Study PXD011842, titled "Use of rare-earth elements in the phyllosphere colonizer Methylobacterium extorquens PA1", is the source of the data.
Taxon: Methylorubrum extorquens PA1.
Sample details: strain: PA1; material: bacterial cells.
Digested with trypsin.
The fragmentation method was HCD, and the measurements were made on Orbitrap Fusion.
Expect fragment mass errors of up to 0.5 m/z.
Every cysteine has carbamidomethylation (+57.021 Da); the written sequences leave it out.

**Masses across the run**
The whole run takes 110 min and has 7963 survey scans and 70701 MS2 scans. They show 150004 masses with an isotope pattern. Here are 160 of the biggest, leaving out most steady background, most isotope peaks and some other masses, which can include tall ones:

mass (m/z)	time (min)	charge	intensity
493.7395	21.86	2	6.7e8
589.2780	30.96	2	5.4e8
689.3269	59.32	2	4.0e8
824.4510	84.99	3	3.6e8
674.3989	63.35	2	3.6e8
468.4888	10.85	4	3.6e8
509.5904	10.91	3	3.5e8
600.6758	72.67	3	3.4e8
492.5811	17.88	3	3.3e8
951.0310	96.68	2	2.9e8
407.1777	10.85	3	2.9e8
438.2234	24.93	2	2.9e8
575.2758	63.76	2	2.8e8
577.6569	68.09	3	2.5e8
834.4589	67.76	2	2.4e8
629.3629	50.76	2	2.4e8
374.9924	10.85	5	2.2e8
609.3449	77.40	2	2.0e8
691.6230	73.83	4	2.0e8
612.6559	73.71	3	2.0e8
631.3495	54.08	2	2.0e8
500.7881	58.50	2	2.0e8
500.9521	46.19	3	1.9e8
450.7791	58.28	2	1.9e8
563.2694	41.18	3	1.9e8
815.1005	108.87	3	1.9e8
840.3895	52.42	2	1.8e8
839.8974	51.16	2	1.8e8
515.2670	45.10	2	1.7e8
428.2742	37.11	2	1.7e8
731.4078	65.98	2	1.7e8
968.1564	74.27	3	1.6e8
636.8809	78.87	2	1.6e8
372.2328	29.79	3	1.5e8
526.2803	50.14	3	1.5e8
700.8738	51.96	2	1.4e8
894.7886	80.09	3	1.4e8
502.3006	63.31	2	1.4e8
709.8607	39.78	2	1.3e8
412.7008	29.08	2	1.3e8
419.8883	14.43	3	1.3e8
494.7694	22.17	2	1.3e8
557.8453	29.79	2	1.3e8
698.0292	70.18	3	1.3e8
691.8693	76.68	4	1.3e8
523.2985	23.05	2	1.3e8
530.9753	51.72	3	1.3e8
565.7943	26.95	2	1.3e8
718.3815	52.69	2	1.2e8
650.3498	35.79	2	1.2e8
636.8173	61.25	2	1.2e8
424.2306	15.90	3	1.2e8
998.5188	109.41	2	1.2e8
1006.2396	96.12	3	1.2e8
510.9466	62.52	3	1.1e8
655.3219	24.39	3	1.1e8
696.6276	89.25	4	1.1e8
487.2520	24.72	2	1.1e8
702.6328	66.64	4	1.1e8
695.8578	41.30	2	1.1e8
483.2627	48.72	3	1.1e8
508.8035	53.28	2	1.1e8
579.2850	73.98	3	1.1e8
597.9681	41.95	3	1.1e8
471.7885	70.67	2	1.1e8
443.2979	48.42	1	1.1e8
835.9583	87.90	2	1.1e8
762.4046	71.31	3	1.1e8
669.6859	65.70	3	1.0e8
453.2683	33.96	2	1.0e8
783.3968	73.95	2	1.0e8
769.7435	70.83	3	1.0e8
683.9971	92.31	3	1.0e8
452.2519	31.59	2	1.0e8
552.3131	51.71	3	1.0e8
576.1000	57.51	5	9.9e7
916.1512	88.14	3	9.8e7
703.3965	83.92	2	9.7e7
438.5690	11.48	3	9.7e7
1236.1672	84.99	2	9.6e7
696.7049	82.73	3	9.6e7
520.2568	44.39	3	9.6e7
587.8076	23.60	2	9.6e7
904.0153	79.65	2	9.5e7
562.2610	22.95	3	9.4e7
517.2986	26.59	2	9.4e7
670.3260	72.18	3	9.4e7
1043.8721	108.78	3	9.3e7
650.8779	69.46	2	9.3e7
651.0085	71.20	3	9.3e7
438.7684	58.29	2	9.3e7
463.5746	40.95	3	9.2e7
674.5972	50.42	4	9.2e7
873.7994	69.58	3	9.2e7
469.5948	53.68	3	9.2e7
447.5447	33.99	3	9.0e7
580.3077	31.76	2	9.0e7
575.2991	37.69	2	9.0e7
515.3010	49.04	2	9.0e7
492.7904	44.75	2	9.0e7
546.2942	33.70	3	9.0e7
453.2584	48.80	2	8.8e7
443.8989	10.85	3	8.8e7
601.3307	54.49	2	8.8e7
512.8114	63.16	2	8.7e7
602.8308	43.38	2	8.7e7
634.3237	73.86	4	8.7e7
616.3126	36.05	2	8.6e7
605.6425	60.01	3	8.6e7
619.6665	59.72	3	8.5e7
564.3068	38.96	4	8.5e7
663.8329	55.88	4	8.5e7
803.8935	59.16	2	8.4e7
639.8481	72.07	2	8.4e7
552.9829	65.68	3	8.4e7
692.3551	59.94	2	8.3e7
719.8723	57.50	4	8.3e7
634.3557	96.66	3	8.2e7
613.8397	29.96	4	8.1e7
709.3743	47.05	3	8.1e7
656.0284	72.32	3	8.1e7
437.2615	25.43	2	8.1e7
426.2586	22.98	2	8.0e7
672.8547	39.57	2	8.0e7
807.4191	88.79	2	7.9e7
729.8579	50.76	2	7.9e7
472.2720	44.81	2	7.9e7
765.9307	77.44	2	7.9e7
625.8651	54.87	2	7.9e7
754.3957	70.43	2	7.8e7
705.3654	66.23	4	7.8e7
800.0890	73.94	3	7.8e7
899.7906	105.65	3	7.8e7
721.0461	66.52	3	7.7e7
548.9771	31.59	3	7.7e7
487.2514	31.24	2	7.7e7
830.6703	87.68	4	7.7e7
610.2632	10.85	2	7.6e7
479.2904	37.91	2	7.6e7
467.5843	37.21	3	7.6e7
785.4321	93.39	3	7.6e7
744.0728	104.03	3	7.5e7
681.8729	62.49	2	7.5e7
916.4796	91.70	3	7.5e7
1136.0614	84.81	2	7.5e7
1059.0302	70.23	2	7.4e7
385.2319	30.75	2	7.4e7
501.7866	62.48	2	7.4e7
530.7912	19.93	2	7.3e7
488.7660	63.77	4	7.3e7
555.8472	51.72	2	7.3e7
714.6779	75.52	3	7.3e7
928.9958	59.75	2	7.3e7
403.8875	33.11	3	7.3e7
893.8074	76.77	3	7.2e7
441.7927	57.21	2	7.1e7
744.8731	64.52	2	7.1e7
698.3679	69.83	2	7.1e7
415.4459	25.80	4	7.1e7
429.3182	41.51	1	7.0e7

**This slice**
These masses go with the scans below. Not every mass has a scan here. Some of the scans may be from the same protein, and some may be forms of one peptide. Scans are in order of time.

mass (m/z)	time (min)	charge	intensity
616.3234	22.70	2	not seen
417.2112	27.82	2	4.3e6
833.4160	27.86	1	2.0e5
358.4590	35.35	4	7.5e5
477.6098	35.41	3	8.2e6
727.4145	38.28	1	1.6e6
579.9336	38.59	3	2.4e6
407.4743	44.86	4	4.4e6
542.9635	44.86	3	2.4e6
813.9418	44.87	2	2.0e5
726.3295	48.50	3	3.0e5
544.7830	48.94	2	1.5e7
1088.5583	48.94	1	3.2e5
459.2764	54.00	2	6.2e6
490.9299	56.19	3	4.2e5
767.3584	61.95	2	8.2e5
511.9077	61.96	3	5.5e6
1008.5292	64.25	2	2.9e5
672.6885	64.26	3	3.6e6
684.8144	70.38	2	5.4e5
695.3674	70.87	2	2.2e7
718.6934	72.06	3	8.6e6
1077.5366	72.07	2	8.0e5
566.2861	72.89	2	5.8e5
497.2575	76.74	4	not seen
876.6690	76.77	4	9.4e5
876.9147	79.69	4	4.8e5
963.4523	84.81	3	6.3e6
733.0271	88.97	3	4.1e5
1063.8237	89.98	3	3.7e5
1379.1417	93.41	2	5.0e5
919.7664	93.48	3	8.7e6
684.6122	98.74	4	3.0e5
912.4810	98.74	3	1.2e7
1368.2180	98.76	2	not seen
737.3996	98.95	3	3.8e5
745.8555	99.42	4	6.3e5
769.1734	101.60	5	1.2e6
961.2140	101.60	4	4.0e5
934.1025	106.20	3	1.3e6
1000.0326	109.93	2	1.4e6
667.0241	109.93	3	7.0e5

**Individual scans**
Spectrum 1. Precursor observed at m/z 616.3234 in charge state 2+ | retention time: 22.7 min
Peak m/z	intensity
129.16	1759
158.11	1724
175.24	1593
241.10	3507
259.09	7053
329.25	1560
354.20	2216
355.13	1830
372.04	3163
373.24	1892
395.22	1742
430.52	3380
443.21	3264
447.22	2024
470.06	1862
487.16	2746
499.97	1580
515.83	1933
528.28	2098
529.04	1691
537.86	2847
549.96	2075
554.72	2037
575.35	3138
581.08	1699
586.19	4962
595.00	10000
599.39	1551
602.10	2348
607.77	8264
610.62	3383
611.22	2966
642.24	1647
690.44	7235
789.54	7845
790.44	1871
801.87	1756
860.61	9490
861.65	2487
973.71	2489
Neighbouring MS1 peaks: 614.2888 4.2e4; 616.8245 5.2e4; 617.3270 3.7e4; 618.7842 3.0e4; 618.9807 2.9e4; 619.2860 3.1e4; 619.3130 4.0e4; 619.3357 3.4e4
Proposed sequence: (carb)-NTLAVDKNSAR
Conf.: 85%
Peak annotations: 175.24 y1 | 447.22 y4 | 575.35 y5 | 690.44 y6 | 789.54 y7 | 395.22 y7 2+ | 860.61 y8 | 973.71 y9 | 537.86 y10 2+ | 158.11 b1 | 259.09 b2 | 372.04 b3 | 443.21 b4 | 241.10 b2-H2O | 354.20 b3-H2O | 607.77 p-H2O 2+ | 790.44 y7 M+1 | 861.65 y8 M+1

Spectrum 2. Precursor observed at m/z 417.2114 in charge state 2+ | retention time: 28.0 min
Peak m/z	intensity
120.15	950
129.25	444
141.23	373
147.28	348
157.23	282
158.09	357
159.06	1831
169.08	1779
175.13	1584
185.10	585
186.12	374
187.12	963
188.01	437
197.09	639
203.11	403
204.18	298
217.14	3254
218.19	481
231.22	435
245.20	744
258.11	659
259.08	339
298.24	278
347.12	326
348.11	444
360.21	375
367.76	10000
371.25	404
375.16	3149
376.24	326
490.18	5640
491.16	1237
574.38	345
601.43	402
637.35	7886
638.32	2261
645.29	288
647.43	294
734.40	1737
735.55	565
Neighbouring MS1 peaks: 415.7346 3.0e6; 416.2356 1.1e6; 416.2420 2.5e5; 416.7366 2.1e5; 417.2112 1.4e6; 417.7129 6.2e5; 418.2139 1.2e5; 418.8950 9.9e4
Proposed sequence: VPFDAER
Conf.: 99%
Peak annotations: 175.13 y1 | 375.16 y3 | 490.18 y4 | 637.35 y5 | 734.40 y6 | 367.76 y6 2+ | 197.09 b2 | 158.09 y1-NH3 | 169.08 a2 | 120.15 imm F | 376.24 y3 M+1 | 491.16 y4 M+1 | 638.32 y5 M+1 | 735.55 y6 M+1

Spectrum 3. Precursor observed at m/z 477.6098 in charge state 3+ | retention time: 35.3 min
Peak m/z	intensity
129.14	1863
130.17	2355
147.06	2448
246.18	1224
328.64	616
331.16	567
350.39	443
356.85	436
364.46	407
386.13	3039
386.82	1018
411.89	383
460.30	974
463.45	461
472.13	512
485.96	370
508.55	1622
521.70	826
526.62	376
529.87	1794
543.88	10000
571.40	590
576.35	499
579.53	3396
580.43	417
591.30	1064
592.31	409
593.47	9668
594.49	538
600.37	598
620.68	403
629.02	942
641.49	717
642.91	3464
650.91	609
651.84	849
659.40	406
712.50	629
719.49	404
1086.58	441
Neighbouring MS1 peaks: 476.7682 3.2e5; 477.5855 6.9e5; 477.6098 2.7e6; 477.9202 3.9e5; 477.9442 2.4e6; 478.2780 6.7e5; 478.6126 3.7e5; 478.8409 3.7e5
Proposed sequence: TLRREDMLAVVK
Conf.: 99%
Peak annotations: 147.06 y1 | 246.18 y2 | 328.64 b5 2+ | 386.13 b6 2+ | 508.55 b8 2+ | 1086.58 b9 | 543.88 b9 2+ | 593.47 b10 2+ | 642.91 b11 2+ | 129.14 y1-H2O | 130.17 y1-NH3 | 521.70 y9-H2O 2+

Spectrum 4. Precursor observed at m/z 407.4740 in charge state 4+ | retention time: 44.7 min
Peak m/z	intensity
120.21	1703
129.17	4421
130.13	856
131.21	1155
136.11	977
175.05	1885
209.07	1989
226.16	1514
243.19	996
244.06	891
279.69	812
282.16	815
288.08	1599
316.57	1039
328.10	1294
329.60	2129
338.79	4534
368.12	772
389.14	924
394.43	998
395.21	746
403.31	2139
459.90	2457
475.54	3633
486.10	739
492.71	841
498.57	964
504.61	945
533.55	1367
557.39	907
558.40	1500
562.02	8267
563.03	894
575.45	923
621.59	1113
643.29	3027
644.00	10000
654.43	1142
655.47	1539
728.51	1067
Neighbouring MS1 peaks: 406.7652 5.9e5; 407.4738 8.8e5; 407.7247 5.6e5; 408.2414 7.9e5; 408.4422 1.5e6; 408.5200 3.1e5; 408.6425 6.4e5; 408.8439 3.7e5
Proposed sequence: VNKYGFIETPFRR
Conf.: 99%
Peak annotations: 175.05 y1 | 338.79 y5 2+ | 459.90 y7 2+ | 533.55 y8 2+ | 562.02 y9 2+ | 643.29 y10 2+ | 557.39 y4-H2O | 558.40 y4-NH3 | 575.45 y4 or b10 2+ | 120.21 imm F | 136.11 imm Y

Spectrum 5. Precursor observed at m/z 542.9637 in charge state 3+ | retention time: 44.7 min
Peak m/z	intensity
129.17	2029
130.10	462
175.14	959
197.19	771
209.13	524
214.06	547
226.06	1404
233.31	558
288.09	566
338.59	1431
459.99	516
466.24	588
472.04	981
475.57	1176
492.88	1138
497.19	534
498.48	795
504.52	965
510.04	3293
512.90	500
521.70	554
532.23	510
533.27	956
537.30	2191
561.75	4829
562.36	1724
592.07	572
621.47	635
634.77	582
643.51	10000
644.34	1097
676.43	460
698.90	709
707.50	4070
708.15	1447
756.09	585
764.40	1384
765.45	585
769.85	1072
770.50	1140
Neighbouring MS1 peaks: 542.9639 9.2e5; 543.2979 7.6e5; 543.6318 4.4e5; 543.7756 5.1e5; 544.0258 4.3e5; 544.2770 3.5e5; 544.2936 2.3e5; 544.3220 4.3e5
The same neutral mass as scan 4, in a different charge state and at about the same time. Shared peaks include that scan's y1, y7 2+, y8 2+, y9 2+ and y10 2+.
Proposed sequence: VNKYGFIETPFRR
Conf.: 99%
Peak annotations: 175.14 y1 | 676.43 y5 | 459.99 y7 2+ | 533.27 y8 2+ | 561.75 y9 2+ | 643.51 y10 2+ | 707.50 y11 2+ | 472.04 y11 3+ | 764.40 y12 2+ | 510.04 y12 3+ | 214.06 b2 | 562.36 b5 | 197.19 b2-NH3 | 537.30 p-H2O 3+

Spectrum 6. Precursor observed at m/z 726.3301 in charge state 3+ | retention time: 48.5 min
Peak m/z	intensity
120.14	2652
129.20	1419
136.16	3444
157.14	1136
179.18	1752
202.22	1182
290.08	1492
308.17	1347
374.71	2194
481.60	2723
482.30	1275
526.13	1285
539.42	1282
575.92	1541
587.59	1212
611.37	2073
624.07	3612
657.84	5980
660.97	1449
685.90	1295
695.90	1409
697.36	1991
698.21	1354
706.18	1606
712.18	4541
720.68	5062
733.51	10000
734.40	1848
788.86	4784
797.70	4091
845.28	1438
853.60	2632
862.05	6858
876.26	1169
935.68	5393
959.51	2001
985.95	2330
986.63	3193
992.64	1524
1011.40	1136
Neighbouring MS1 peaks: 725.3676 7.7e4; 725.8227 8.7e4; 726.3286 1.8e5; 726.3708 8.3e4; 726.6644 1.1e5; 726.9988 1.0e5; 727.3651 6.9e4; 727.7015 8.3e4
Proposed sequence: (carb)-YTFEQPKYDVDECRQR
Conf.: 85%
Peak annotations: 374.71 y5 2+ | 539.42 y8 2+ | 733.51 y11 2+ | 797.70 y12 2+ | 862.05 y13 2+ | 935.68 y14 2+ | 624.07 y14 3+ | 985.95 y15 2+ | 308.17 b2 | 712.18 b5 | 157.14 y1-H2O | 845.28 y6-H2O | 290.08 b2-H2O | 179.18 a1 | 657.84 b10 2+ or y15 3+ | 720.68 p-H2O 3+ | 120.14 imm F | 136.16 imm Y

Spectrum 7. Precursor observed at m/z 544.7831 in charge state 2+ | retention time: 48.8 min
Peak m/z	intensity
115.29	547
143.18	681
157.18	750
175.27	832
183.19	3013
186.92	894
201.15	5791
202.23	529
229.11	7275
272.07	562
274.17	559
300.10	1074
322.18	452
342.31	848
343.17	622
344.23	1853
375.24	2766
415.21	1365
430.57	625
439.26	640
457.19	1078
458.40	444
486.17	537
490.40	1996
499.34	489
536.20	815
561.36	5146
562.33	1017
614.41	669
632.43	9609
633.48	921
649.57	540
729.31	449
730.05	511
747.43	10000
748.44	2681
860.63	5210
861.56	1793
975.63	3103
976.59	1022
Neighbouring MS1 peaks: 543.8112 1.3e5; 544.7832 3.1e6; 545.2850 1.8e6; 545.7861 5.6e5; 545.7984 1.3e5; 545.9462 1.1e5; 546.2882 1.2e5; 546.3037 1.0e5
Proposed sequence: LDLDAADTVR
Conf.: 99%
Peak annotations: 175.27 y1 | 274.17 y2 | 375.24 y3 | 490.40 y4 | 561.36 y5 | 632.43 y6 | 747.43 y7 | 860.63 y8 | 975.63 y9 | 229.11 b2 | 342.31 b3 | 457.19 b4 | 157.18 y1-H2O | 614.41 y6-H2O | 729.31 y7-H2O | 439.26 b4-H2O | 201.15 a2 | 536.20 p-H2O 2+ | 562.33 y5 M+1 | 633.48 y6 M+1 | 748.44 y7 M+1 | 861.56 y8 M+1 | 976.59 y9 M+1

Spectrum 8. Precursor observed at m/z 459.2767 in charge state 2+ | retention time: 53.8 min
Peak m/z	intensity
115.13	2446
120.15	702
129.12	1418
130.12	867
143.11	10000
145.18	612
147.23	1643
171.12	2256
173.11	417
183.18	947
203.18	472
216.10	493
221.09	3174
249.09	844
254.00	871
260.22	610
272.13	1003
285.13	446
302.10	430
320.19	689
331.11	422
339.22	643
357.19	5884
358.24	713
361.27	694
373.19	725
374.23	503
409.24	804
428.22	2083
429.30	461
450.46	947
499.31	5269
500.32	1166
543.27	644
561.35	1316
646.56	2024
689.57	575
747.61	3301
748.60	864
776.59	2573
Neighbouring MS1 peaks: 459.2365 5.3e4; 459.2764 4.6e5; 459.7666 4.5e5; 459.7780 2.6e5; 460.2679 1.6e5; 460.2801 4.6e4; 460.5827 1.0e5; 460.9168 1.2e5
Proposed sequence: GITFAAPLK
Conf.: 99%
Peak annotations: 147.23 y1 | 260.22 y2 | 357.19 y3 | 428.22 y4 | 499.31 y5 | 646.56 y6 | 747.61 y7 | 171.12 b2 | 272.13 b3 | 561.35 b6 | 129.12 y1-H2O | 339.22 y3-H2O | 254.00 b3-H2O | 543.27 b6-H2O | 143.11 a2 | 450.46 p-H2O 2+ | 120.15 imm F | 358.24 y3 M+1 | 429.30 y4 M+1 | 500.32 y5 M+1 | 748.60 y7 M+1

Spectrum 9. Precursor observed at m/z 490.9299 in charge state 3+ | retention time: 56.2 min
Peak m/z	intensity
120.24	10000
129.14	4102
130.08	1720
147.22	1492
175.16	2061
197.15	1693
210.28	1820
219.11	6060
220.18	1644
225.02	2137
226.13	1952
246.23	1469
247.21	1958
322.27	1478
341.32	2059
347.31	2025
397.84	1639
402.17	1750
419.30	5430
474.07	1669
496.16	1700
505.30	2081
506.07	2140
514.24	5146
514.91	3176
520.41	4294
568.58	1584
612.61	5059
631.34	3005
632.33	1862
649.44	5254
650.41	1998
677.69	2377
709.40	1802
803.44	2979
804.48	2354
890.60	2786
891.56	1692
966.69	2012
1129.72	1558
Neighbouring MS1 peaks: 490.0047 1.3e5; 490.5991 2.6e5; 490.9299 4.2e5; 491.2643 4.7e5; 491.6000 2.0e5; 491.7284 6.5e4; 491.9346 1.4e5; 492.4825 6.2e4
Proposed sequence: VNKYGFIETPFR
Conf.: 99%
Peak annotations: 175.16 y1 | 322.27 y2 | 419.30 y3 | 210.28 y3 2+ | 520.41 y4 | 649.44 y5 | 966.69 y8 | 1129.72 y9 | 505.30 b4 | 709.40 b6 | 631.34 y5-H2O | 197.15 b2-NH3 | 120.24 imm F | 650.41 y5 M+1

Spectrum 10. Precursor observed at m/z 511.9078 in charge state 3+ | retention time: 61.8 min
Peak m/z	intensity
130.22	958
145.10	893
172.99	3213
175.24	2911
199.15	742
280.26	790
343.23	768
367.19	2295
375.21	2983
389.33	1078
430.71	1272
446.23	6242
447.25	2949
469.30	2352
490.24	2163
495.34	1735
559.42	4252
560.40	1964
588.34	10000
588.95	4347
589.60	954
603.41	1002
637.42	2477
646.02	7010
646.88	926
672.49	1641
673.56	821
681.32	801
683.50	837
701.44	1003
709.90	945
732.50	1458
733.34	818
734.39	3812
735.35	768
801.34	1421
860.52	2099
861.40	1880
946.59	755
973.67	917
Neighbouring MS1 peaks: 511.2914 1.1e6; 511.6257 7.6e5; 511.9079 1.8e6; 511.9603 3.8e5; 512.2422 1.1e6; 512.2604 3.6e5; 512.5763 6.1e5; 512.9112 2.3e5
Against scan 2, this peptide measures about 700.29 Da heavier. The peaks in common include that scan's y1, y3, y4, y5 and y6.
Proposed sequence: DGADWRVPFDAER
Conf.: 99%
Peak annotations: 175.24 y1 | 375.21 y3 | 490.24 y4 | 637.42 y5 | 734.39 y6 | 495.34 y8 2+ | 588.34 y9 2+ | 646.02 y10 2+ | 681.32 y11 2+ | 709.90 y12 2+ | 172.99 b2 | 145.10 a2 | 735.35 y6 M+1

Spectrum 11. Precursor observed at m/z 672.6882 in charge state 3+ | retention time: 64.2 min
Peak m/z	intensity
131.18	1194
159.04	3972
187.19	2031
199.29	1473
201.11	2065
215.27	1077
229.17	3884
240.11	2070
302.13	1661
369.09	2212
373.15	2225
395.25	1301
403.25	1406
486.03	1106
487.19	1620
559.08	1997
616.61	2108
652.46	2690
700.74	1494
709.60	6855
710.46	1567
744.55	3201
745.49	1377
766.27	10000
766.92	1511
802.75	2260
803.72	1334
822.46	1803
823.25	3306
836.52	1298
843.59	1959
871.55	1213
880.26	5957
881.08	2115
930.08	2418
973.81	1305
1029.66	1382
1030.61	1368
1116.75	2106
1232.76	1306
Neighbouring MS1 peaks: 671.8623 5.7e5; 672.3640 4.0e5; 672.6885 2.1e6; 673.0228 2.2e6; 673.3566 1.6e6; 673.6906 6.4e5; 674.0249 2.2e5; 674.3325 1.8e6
Proposed sequence: ASVDLIDADSGEVVLEAGKK
Conf.: 99%
Peak annotations: 403.25 y4 | 744.55 y7 | 843.59 y8 | 1029.66 y10 | 1116.75 y11 | 559.08 y11 2+ | 616.61 y12 2+ | 709.60 y14 2+ | 766.27 y15 2+ | 822.46 y16 2+ | 880.26 y17 2+ | 159.04 b2 | 187.19 b4 2+ | 240.11 b3-H2O | 131.18 a2 | 373.15 b4 or y11 3+ | 745.49 y7 M+1

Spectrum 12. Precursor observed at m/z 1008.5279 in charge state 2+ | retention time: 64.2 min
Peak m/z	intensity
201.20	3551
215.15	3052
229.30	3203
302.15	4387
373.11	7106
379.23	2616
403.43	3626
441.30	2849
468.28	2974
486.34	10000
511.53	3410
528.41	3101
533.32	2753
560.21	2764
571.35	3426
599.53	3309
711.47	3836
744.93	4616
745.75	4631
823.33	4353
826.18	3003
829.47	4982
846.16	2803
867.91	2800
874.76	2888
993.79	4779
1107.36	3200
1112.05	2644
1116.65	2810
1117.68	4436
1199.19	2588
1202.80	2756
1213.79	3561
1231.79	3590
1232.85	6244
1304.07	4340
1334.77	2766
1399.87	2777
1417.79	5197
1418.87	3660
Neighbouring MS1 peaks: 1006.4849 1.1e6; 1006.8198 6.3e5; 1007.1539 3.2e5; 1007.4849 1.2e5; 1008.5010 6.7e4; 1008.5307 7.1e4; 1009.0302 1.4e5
Proposed sequence: ASVDLIDADSGEVVLEAGKK
Conf.: 90%
Peak annotations: 403.43 y4 | 1116.65 y11 | 1231.79 y12 | 1417.79 y14 | 486.34 b5 | 599.53 b6 | 1399.87 y14-H2O | 468.28 b5-H2O | 1418.87 y14 M+1

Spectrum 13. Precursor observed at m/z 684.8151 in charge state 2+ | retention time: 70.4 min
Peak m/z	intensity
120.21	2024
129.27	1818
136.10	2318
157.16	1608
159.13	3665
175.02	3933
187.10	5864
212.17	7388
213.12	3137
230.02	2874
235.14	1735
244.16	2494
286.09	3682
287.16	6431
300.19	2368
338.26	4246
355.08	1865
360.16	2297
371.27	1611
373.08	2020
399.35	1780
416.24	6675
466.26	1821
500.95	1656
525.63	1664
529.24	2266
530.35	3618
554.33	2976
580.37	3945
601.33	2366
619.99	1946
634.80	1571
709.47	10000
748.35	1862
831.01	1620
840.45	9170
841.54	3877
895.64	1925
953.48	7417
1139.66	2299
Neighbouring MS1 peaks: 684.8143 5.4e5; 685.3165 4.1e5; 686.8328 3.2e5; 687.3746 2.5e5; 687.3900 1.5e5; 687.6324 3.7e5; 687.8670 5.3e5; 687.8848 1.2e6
Proposed sequence: (carb)-SVGELMENQYR
Conf.: 90%
Peak annotations: 175.02 y1 | 338.26 y2 | 466.26 y3 | 580.37 y4 | 709.47 y5 | 355.08 y5 2+ | 840.45 y6 | 953.48 y7 | 1139.66 y9 | 619.99 y10 2+ | 230.02 b2 | 287.16 b3 | 416.24 b4 | 529.24 b5 | 157.16 y1-H2O | 212.17 b2-H2O | 136.10 imm Y | 841.54 y6 M+1

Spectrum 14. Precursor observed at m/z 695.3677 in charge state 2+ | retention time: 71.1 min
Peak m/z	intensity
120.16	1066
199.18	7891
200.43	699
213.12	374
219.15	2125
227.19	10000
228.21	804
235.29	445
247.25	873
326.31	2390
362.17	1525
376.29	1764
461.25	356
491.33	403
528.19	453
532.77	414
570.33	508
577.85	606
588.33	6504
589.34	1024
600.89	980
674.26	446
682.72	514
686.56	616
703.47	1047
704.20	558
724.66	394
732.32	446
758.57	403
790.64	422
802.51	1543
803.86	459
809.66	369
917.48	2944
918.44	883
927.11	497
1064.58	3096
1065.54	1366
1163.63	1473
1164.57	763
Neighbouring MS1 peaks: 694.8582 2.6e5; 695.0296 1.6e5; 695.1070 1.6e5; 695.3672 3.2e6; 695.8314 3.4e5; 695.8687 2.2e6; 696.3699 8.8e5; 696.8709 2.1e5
Proposed sequence: LIVFDVDPDTGAK
Conf.: 99%
Peak annotations: 376.29 y4 | 491.33 y5 | 588.33 y6 | 703.47 y7 | 917.48 y9 | 1064.58 y10 | 532.77 y10 2+ | 1163.63 y11 | 227.19 b2 | 326.31 b3 | 199.18 a2 | 802.51 b7 or y8 | 120.16 imm F | 589.34 y6 M+1 | 918.44 y9 M+1 | 1065.54 y10 M+1 | 1164.57 y11 M+1

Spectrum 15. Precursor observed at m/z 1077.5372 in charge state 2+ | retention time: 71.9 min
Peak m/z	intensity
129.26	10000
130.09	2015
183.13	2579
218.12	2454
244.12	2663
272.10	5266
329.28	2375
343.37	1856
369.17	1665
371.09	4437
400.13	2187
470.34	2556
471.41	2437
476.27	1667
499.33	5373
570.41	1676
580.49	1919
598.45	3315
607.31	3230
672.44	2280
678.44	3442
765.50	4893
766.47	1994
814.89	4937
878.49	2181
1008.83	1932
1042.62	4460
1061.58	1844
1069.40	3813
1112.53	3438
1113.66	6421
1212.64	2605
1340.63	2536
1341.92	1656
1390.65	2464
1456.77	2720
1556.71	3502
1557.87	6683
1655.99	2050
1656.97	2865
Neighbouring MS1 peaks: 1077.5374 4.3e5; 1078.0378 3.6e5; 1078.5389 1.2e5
Proposed sequence: VKDGVVTDEVAYLSAMEEAK
Conf.: 99%
Peak annotations: 218.12 y2 | 476.27 y4 | 607.31 y5 | 678.44 y6 | 765.50 y7 | 878.49 y8 | 1112.53 y10 | 1340.63 y12 | 1556.71 y14 | 1655.99 y15 | 343.37 b3 | 400.13 b4 | 499.33 b5 | 598.45 b6 | 1042.62 b10 | 1113.66 b11 | 129.26 y1-H2O | 329.28 y3-H2O | 580.49 b6-H2O | 570.41 a6 | 1069.40 p-NH3 2+ | 766.47 y7 M+1

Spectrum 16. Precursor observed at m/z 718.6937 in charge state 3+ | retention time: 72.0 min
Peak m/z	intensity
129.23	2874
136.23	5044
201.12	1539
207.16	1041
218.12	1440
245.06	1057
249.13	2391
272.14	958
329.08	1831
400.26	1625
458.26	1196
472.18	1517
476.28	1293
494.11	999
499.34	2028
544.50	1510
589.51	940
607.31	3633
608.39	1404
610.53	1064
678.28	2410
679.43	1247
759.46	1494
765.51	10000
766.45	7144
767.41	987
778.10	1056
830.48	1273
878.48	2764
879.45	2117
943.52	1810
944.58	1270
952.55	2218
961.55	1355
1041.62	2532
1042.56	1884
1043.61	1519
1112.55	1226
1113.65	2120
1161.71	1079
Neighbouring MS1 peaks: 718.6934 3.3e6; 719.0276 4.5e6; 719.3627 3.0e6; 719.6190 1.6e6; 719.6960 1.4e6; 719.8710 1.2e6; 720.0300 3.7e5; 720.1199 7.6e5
Same neutral mass as scan 15, at another charge and at about the same time. The peaks in common include scan 15's b11, y2, y4, y5, y6, y7, y8 and y10.
Proposed sequence: VKDGVVTDEVAYLSAMEEAK
Conf.: 99%
Peak annotations: 218.12 y2 | 476.28 y4 | 607.31 y5 | 678.28 y6 | 765.51 y7 | 878.48 y8 | 1041.62 y9 | 1112.55 y10 | 400.26 b4 | 499.34 b5 | 943.52 b9 | 1113.65 b11 | 129.23 y1-H2O | 458.26 y4-H2O | 136.23 imm Y | 608.39 y5 M+1 | 679.43 y6 M+1 | 944.58 b9 M+1

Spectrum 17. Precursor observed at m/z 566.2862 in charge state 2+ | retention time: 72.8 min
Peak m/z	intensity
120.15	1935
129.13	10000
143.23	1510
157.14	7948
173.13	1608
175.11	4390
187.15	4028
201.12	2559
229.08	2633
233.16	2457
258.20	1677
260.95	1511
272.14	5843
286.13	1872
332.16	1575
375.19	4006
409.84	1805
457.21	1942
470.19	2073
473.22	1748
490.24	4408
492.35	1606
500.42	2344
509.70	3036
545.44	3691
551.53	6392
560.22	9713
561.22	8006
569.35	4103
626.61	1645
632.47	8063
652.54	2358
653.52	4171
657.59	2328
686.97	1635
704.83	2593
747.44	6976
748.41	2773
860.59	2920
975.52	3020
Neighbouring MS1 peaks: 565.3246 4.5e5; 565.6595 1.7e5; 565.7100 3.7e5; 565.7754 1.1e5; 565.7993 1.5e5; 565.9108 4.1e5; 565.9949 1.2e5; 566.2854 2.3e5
Compared with scan 7, this peptide measures about 43.01 Da heavier. Recurring here: scan 7's y1, y3, y4, y6, y7, y8 and y9. Shifted by that mass: scan 7's b2 to 272.14, b4 to 500.42.
Proposed sequence: (carb)-LDLDAADTVR
Conf.: 90%
Peak annotations: 175.11 y1 | 375.19 y3 | 490.24 y4 | 632.47 y6 | 747.44 y7 | 860.59 y8 | 975.52 y9 | 157.14 b1 | 272.14 b2 | 500.42 b4 | 473.22 y4-NH3 | 129.13 a1 | 748.41 y7 M+1

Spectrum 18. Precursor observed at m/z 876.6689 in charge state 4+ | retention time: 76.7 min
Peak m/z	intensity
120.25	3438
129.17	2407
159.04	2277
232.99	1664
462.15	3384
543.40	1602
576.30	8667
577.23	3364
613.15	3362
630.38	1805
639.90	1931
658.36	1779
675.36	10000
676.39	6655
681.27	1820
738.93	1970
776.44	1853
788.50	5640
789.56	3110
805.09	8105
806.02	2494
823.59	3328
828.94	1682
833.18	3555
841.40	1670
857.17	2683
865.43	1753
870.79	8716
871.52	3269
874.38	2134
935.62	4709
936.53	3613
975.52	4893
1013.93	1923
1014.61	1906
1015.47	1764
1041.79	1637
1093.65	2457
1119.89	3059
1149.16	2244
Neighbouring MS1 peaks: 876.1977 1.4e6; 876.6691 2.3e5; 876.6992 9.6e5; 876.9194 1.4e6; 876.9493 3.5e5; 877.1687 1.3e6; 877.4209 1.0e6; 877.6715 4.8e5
Proposed sequence: SVKDIKEQDVYMGDMPLMTDNGTFIVNGTER
Conf.: 90%
Peak annotations: 462.15 y4 | 576.30 y5 | 675.36 y6 | 788.50 y7 | 935.62 y8 | 1093.65 y10 | 543.40 b5 | 805.09 b14 2+ | 870.79 b15 2+ | 613.15 b16 3+ | 975.52 b17 2+ | 1149.16 b20 2+ | 823.59 b22 3+ | 857.17 b23 3+ | 658.36 y6-NH3 | 120.25 imm F | 577.23 y5 M+1 | 789.56 y7 M+1 | 936.53 y8 M+1

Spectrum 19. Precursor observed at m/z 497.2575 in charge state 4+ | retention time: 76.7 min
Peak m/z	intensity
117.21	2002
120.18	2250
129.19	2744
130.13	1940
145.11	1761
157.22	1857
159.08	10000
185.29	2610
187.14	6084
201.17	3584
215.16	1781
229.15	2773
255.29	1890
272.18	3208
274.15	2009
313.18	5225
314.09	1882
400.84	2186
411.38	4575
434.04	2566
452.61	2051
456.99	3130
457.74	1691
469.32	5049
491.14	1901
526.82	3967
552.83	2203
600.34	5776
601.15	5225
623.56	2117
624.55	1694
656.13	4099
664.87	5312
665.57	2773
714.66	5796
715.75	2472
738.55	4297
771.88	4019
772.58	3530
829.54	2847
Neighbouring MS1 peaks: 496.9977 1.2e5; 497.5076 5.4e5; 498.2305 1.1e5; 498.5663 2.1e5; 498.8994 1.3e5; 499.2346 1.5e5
Proposed sequence: GSWLDVEFDAKDIVHVR
Conf.: 99%
Peak annotations: 274.15 y2 | 411.38 y3 | 623.56 y5 | 738.55 y6 | 434.04 y7 2+ | 469.32 y8 2+ | 526.82 y9 2+ | 600.34 y10 2+ | 400.84 y10 3+ | 664.87 y11 2+ | 714.66 y12 2+ | 771.88 y13 2+ | 552.83 y14 3+ | 145.11 b2 | 117.21 a2 | 313.18 b3-H2O or y8 3+ | 120.18 imm F | 159.08 imm W

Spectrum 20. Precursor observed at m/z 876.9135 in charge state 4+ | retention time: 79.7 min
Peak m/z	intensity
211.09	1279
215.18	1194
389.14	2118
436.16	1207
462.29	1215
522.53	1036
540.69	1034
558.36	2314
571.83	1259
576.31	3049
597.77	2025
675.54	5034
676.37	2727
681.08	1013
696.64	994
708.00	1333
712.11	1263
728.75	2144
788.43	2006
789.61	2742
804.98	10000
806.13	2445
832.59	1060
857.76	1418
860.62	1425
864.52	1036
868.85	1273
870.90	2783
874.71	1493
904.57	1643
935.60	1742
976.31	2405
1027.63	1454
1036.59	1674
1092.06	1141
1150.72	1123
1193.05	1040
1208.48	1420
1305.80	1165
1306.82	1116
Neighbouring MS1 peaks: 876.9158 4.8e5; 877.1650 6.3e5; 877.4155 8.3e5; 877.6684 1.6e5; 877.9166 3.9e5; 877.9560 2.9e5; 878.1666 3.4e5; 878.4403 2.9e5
Relative to scan 18, this peptide measures about 0.98 Da heavier. Shared peaks include that scan's y4, y5, y6, y7 and y8.
Proposed sequence: SVKDIKEQDVYMGDMPLMTDN(deam)GTFIVNGTER
Conf.: 75%
Not ruled out: SVKDIKEQ(deam)DVYMGDMPLMTDNGTFIVNGTER (10%)
The fragments leave the site open.
Peak annotations, taking the likeliest candidate: 462.29 y4 | 576.31 y5 | 675.54 y6 | 788.43 y7 | 935.60 y8 | 1036.59 y9 | 1208.48 y11 | 522.53 b9 2+ | 571.83 b10 2+ | 1305.80 b11 | 857.76 b23 3+ | 558.36 y5-H2O | 804.98 b14 2+ or b21 3+ | 676.37 y6 M+1 | 1306.82 b11 M+1

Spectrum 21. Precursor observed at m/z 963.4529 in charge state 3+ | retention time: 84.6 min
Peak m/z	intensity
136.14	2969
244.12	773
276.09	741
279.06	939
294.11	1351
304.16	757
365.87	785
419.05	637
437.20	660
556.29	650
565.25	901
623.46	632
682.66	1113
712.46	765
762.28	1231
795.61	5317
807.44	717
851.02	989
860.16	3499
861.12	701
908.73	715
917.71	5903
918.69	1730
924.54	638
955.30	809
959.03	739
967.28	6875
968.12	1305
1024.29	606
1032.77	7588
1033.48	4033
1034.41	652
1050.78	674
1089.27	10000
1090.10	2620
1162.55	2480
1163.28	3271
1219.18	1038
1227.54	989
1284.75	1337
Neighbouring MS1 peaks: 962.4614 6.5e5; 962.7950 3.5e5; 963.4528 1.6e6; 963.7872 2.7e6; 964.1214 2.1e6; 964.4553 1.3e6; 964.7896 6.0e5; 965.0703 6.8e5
Proposed sequence: ASYDQFLMVDEPEGGRADEGLQSVFK
Conf.: 90%
Peak annotations: 682.66 y13 2+ | 795.61 y15 2+ | 860.16 y16 2+ | 917.71 y17 2+ | 967.28 y18 2+ | 1032.77 y19 2+ | 1089.27 y20 2+ | 1162.55 y21 2+ | 437.20 b4 | 565.25 b5 | 712.46 b6 | 276.09 y2-H2O | 304.16 b3-H2O | 419.05 b4-H2O | 807.44 b7-H2O | 294.11 y2 or a3 | 851.02 y16-H2O 2+ or y23-NH3 3+ | 136.14 imm Y

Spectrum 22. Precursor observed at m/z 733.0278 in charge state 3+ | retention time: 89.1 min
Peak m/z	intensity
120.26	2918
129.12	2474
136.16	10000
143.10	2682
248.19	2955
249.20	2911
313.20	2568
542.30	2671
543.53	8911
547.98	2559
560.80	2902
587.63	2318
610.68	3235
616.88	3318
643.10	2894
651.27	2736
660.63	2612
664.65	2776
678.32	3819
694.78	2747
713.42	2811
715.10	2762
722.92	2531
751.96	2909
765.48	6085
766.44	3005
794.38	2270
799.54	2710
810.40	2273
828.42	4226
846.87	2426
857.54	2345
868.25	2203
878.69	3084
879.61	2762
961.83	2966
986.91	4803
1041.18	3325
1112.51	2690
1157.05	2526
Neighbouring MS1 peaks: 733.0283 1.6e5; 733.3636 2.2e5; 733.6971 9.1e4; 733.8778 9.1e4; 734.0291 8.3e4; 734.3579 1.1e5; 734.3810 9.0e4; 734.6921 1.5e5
Against scan 15, this peptide measures about 43.00 Da heavier. Shared peaks include scan 15's y6, y7 and y10. Shifted by that mass: scan 15's b5 to 542.30.
Proposed sequence: (carb)-VKDGVVTDEVAYLSAMEEAK
Conf.: 75%
Peak annotations: 678.32 y6 | 765.48 y7 | 1112.51 y10 | 828.42 y15 2+ | 143.10 b1 | 542.30 b5 | 857.54 b8 | 543.53 b10 2+ | 660.63 b12 2+ | 129.12 y1-H2O | 547.98 y10-H2O 2+ | 136.16 imm Y | 766.44 y7 M+1

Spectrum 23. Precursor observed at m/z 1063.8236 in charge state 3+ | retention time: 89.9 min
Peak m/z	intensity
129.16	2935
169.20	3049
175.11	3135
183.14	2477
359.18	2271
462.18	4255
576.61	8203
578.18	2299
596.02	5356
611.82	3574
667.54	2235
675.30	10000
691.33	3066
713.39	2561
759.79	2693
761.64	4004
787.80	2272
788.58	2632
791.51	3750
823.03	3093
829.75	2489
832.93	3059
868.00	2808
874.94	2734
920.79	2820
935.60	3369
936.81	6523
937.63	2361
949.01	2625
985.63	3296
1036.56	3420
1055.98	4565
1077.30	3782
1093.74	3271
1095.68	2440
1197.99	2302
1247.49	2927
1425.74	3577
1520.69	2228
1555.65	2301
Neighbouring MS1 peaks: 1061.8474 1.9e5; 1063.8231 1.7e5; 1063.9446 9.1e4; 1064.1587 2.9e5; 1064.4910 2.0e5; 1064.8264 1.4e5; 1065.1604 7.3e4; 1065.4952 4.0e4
Against scan 18, the neutral mass is about 314.20 Da lighter. Recurring here: scan 18's y4, y5, y6, y7, y8 and y10. Moved by the same mass, divided by the ion's charge: scan 18's b15 2+ to 713.39 (b12 2+ here).
Proposed sequence: DIKEQDVYMGDMPLMTDNGTFIVNGTER
Conf.: 90%
Peak annotations: 175.11 y1 | 462.18 y4 | 576.61 y5 | 675.30 y6 | 788.58 y7 | 935.60 y8 | 1036.56 y9 | 1093.74 y10 | 1425.74 b12 | 713.39 b12 2+ | 1077.30 b19 2+ | 874.94 b15-H2O 2+

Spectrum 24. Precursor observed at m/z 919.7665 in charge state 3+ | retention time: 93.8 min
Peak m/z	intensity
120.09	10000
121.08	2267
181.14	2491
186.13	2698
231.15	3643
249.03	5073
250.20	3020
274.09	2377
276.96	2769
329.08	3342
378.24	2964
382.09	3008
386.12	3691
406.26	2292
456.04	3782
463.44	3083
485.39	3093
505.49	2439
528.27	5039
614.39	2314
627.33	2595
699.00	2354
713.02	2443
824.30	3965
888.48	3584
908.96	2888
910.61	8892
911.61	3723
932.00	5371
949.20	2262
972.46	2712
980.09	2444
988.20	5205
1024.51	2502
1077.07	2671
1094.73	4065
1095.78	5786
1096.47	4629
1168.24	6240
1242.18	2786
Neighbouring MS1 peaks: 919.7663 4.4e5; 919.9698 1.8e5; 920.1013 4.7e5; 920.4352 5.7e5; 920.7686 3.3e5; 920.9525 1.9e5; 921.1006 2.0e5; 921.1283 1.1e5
Proposed sequence: EFFGSSQLSQFMDQTNPLSEVTHK
Conf.: 90%
Peak annotations: 910.61 y8 | 456.04 y8 2+ | 1024.51 y9 | 824.30 y14 2+ | 988.20 y17 2+ | 1095.78 y19 2+ | 276.96 b2 | 406.26 b3-H2O | 249.03 a2 | 627.33 y11 2+ or a6 | 120.09 imm F | 911.61 y8 M+1

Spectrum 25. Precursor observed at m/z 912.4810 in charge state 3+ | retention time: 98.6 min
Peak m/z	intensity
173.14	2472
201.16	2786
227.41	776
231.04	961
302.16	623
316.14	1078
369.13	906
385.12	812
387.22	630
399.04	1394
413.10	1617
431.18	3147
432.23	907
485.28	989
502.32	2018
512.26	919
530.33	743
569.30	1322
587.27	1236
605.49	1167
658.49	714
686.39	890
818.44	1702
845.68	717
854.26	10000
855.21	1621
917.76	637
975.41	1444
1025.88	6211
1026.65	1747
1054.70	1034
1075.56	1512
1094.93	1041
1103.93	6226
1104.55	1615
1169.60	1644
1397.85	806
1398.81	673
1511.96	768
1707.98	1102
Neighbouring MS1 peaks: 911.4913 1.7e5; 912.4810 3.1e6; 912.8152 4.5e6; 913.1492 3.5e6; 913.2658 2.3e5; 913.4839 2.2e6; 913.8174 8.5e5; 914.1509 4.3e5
Proposed sequence: SLDDVGVTELPVLDIDHVNVGPYIR
Conf.: 99%
Peak annotations: 605.49 y5 | 818.44 y7 | 1054.70 y9 | 1169.60 y10 | 1397.85 y12 | 854.26 y15 2+ | 975.41 y17 2+ | 1025.88 y18 2+ | 1075.56 y19 2+ | 1103.93 y20 2+ | 201.16 b2 | 316.14 b3 | 431.18 b4 | 587.27 b6 | 686.39 b7 | 413.10 b4-H2O | 512.26 b5-H2O | 569.30 b6-H2O | 173.14 a2 | 502.32 a5 | 658.49 a7 | 1094.93 b21 2+ or y20-H2O 2+ | 432.23 b4 M+1 | 1398.81 y12 M+1

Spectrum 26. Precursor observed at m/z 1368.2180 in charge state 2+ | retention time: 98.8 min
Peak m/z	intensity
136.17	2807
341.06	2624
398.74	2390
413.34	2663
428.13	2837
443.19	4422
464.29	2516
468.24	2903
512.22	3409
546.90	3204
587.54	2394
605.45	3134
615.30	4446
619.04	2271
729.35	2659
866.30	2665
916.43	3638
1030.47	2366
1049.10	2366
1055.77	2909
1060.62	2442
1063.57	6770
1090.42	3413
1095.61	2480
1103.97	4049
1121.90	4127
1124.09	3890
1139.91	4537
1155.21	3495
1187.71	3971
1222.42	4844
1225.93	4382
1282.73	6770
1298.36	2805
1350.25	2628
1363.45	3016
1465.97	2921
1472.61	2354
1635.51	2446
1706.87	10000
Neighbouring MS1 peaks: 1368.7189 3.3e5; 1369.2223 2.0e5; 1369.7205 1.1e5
Proposed sequence: SLDDVGVTELPVLDIDHVNVGPYIR
Conf.: 90%
Peak annotations: 605.45 y5 | 1282.73 y11 | 1706.87 y15 | 1103.97 y20 2+ | 916.43 b9 | 413.34 b4-H2O | 512.22 b5-H2O | 587.54 b6 or y5-H2O | 136.17 imm Y

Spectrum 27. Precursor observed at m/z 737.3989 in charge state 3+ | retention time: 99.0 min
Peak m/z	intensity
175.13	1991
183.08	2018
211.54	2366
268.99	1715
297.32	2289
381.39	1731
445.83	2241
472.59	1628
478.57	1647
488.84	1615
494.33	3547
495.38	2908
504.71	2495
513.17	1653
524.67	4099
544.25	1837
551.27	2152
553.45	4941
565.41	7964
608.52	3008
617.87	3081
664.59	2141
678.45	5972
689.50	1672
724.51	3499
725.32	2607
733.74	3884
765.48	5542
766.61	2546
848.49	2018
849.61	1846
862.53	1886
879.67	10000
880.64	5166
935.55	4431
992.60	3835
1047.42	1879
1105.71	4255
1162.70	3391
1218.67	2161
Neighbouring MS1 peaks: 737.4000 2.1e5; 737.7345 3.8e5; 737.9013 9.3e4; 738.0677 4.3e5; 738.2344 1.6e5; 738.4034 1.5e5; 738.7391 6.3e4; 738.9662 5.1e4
Proposed sequence: PIETPEGPNIGLINSLATFAR
Conf.: 99%
Peak annotations: 175.13 y1 | 494.33 y4 | 565.41 y5 | 678.45 y6 | 765.48 y7 | 879.67 y8 | 992.60 y9 | 1105.71 y10 | 1162.70 y11 | 724.51 b7 | 935.55 b9 | 524.67 b10 2+ | 1218.67 b12 | 862.53 y8-NH3 | 544.25 b11-H2O 2+ or y10-H2O 2+ | 553.45 y10 2+ or b11 2+ | 766.61 y7 M+1 | 880.64 y8 M+1

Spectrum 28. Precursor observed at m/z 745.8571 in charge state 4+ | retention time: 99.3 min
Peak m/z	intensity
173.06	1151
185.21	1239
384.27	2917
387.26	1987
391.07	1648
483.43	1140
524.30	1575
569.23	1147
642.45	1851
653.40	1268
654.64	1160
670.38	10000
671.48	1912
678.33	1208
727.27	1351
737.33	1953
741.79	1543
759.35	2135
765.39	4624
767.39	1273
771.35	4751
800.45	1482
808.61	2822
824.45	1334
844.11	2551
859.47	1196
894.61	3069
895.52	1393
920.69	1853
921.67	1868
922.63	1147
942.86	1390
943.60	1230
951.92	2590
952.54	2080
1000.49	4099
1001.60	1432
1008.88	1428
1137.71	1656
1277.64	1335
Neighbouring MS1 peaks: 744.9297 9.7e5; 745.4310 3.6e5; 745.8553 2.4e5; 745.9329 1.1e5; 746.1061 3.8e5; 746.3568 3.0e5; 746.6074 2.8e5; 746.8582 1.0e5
Proposed sequence: VMRPGEPPTLDTAEAMFHSLFFDSER
Conf.: 99%
Peak annotations: 653.40 y5 | 800.45 y6 | 1000.49 y8 | 1137.71 y9 | 569.23 y9 2+ | 808.61 y13 2+ | 844.11 y14 2+ | 894.61 y15 2+ | 951.92 y16 2+ | 1008.88 y17 2+ | 771.35 y20 3+ | 387.26 b3 | 670.38 b6 | 767.39 b7 | 384.27 b7 2+ | 483.43 b9 2+ | 524.30 b5-NH3 | 1277.64 b12-NH3 | 671.48 b6 M+1 | 1001.60 y8 M+1

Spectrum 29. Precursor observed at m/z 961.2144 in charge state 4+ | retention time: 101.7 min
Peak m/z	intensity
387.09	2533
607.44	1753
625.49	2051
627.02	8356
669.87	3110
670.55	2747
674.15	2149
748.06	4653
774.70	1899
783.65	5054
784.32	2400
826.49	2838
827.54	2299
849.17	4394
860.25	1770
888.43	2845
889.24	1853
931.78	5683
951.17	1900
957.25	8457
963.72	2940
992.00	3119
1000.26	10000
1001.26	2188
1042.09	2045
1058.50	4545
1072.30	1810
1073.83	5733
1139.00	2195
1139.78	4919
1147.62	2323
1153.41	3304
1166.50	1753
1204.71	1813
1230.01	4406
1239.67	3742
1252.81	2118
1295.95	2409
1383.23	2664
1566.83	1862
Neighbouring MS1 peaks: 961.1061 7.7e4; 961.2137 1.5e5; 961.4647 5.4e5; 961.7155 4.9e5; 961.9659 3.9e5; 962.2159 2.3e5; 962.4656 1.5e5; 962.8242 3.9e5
Relative to scan 28, this peptide measures about 861.43 Da heavier. Shared peaks include that scan's b3. Shifted by that mass, divided by the ion's charge: scan 28's y9 2+ to 1000.26 (y17 2+ here), y20 3+ to 1058.50 (y28 3+ here).
Proposed sequence: VMRPGEPPTLDTAEAMFHSLFFDSERYDLSAVGR
Conf.: 90%
Peak annotations: 1252.81 y11 | 627.02 y11 2+ | 1000.26 y17 2+ | 1073.83 y18 2+ | 1139.00 y19 2+ | 826.49 y21 3+ | 1058.50 y28 3+ | 1204.71 y32 3+ | 387.09 b3 | 748.06 b14 2+ | 849.17 b16 2+ | 1295.95 b23 2+ | 783.65 y20 3+ or b15 2+ | 1147.62 b30 3+ or y10-H2O

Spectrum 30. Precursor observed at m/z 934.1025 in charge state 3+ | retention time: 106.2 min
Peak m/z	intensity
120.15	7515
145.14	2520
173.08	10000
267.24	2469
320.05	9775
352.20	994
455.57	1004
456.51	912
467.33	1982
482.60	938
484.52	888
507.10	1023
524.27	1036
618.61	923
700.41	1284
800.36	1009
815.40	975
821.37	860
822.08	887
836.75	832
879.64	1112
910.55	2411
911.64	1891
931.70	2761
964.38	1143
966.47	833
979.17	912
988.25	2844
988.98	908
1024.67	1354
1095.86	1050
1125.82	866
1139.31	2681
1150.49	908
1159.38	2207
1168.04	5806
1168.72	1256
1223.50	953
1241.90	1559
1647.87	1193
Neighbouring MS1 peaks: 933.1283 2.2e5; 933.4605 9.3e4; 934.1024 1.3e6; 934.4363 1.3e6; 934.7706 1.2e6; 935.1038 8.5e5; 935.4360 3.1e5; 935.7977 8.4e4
Relative to scan 24, this peptide measures about 43.01 Da heavier. Recurring here: scan 24's y8, y9, y17 2+ and y19 2+. Moved by the same mass: that scan's b2 to 320.05.
Proposed sequence: (carb)-EFFGSSQLSQFMDQTNPLSEVTHK
Conf.: 90%
Peak annotations: 484.52 y4 | 700.41 y6 | 910.55 y8 | 1024.67 y9 | 1125.82 y10 | 931.70 y16 2+ | 988.25 y17 2+ | 1095.86 y19 2+ | 1139.31 y20 2+ | 1168.04 y21 2+ | 173.08 b1 | 320.05 b2 | 524.27 b4 | 267.24 y2-NH3 | 979.17 y17-H2O 2+ | 145.14 a1 | 467.33 b3 or y4-NH3 | 1159.38 b20 2+ or y21-NH3 2+ | 120.15 imm F

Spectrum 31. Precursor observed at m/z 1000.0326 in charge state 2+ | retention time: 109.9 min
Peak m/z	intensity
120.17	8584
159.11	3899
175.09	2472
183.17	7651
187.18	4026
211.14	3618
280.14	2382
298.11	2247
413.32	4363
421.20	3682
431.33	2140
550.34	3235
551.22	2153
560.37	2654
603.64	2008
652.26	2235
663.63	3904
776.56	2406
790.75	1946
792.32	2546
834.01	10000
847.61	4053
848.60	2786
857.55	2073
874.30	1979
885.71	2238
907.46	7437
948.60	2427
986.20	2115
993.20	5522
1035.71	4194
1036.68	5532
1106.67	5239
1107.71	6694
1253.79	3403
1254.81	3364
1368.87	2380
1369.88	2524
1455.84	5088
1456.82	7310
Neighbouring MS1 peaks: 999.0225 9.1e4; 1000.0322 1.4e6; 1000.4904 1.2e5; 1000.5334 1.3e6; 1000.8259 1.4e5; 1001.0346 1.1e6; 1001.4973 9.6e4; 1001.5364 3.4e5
Proposed sequence: SVFPISDFASTALLEFVR
Conf.: 99%
Peak annotations: 175.09 y1 | 421.20 y3 | 550.34 y4 | 663.63 y5 | 776.56 y6 | 847.61 y7 | 948.60 y8 | 1035.71 y9 | 1106.67 y10 | 1253.79 y11 | 1368.87 y12 | 1455.84 y13 | 907.46 y16 2+ | 187.18 b2 | 431.33 b4 | 413.32 b4-H2O | 159.11 a2 | 120.17 imm F | 848.60 y7 M+1 | 1254.81 y11 M+1 | 1369.88 y12 M+1

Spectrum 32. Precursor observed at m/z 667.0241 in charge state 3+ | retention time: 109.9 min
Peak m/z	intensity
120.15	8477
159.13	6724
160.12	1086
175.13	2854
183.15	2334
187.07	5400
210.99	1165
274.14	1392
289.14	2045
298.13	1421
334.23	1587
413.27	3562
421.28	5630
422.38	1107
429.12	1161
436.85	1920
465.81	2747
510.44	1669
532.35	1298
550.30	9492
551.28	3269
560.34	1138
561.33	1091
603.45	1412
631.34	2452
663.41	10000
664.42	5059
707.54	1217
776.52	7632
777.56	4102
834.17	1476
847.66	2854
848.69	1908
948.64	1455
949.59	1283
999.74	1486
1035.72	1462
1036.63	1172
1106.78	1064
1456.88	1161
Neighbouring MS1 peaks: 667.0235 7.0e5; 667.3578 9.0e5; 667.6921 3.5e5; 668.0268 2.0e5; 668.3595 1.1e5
The same neutral mass as scan 31, in a different charge state and at about the same time. The peaks in common include scan 31's y3, y4, y5, y6, y7, y8, y9 and y10.
Proposed sequence: SVFPISDFASTALLEFVR
Conf.: 99%
Peak annotations: 175.13 y1 | 274.14 y2 | 421.28 y3 | 550.30 y4 | 663.41 y5 | 776.52 y6 | 847.66 y7 | 948.64 y8 | 1035.72 y9 | 1106.78 y10 | 187.07 b2 | 334.23 b3 | 631.34 b6 | 532.35 y4-H2O | 413.27 b4-H2O | 159.13 a2 | 603.45 b12-H2O 2+ or a6 | 120.15 imm F | 422.38 y3 M+1 | 551.28 y4 M+1 | 664.42 y5 M+1 | 777.56 y6 M+1 | 848.69 y7 M+1 | 1036.63 y9 M+1

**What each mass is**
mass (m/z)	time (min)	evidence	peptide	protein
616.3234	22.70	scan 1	(carb)-NTLAVDKNSAR	rpoB
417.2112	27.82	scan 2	VPFDAER	rpoB
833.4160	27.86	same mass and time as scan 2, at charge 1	VPFDAER	rpoB
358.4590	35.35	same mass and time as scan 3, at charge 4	TLRREDMLAVVK	rpoB
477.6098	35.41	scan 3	TLRREDMLAVVK	rpoB
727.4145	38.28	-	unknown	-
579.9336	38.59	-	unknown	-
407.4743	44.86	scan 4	VNKYGFIETPFRR	rpoB
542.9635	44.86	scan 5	VNKYGFIETPFRR	rpoB
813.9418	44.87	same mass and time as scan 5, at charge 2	VNKYGFIETPFRR	rpoB
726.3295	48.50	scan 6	(carb)-YTFEQPKYDVDECRQR	rpoB
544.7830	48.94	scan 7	LDLDAADTVR	rpoB
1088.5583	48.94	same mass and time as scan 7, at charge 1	LDLDAADTVR	rpoB
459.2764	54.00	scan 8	GITFAAPLK	rpoB
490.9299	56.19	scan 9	VNKYGFIETPFR	rpoB
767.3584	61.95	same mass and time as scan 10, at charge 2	DGADWRVPFDAER	rpoB
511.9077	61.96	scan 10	DGADWRVPFDAER	rpoB
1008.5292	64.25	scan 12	ASVDLIDADSGEVVLEAGKK	rpoB
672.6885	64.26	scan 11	ASVDLIDADSGEVVLEAGKK	rpoB
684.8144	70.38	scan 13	(carb)-SVGELMENQYR	rpoB
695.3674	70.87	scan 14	LIVFDVDPDTGAK	rpoB
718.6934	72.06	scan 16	VKDGVVTDEVAYLSAMEEAK	rpoB
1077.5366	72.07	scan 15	VKDGVVTDEVAYLSAMEEAK	rpoB
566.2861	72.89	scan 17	(carb)-LDLDAADTVR	rpoB
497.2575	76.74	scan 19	GSWLDVEFDAKDIVHVR	rpoB
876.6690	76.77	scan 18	SVKDIKEQDVYMGDMPLMTDNGTFIVNGTER	rpoB
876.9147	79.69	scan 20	SVKDIKEQDVYMGDMPLMTDN(deam)GTFIVNGTER (site uncertain)	rpoB
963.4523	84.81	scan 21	ASYDQFLMVDEPEGGRADEGLQSVFK	rpoB
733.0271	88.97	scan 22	(carb)-VKDGVVTDEVAYLSAMEEAK (uncertain)	rpoB, if the peptide is right
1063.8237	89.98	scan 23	DIKEQDVYMGDMPLMTDNGTFIVNGTER	rpoB
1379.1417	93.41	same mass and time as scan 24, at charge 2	EFFGSSQLSQFMDQTNPLSEVTHK	rpoB
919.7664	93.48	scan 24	EFFGSSQLSQFMDQTNPLSEVTHK	rpoB
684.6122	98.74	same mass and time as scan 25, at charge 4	SLDDVGVTELPVLDIDHVNVGPYIR	rpoB
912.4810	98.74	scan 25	SLDDVGVTELPVLDIDHVNVGPYIR	rpoB
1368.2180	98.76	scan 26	SLDDVGVTELPVLDIDHVNVGPYIR	rpoB
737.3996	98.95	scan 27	PIETPEGPNIGLINSLATFAR	rpoB
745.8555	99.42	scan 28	VMRPGEPPTLDTAEAMFHSLFFDSER	rpoB
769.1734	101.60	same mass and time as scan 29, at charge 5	VMRPGEPPTLDTAEAMFHSLFFDSERYDLSAVGR	rpoB
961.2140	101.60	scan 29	VMRPGEPPTLDTAEAMFHSLFFDSERYDLSAVGR	rpoB
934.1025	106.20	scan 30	(carb)-EFFGSSQLSQFMDQTNPLSEVTHK	rpoB
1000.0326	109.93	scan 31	SVFPISDFASTALLEFVR	rpoB
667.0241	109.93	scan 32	SVFPISDFASTALLEFVR	rpoB

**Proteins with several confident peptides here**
- Scans 1, 2, 3, 4, 5, 6, 7, 8, 9, 10, 11, 12, 13, 14, 15, 16, 17, 18, 19, 20, 21, 23, 24, 25, 26, 27, 28, 29, 30, 31 and 32: 23 peptides of DNA-directed RNA polymerase subunit beta (rpoB, A9W8N8, Methylorubrum extorquens). These scans cover residues 33-101, 106-149, 187-203, 239-251, 257-276, 332-367, 377-410, 417-438, 463-473, 512-535 and 568-621 of its 1376 residues. Scan 22 may belong here too.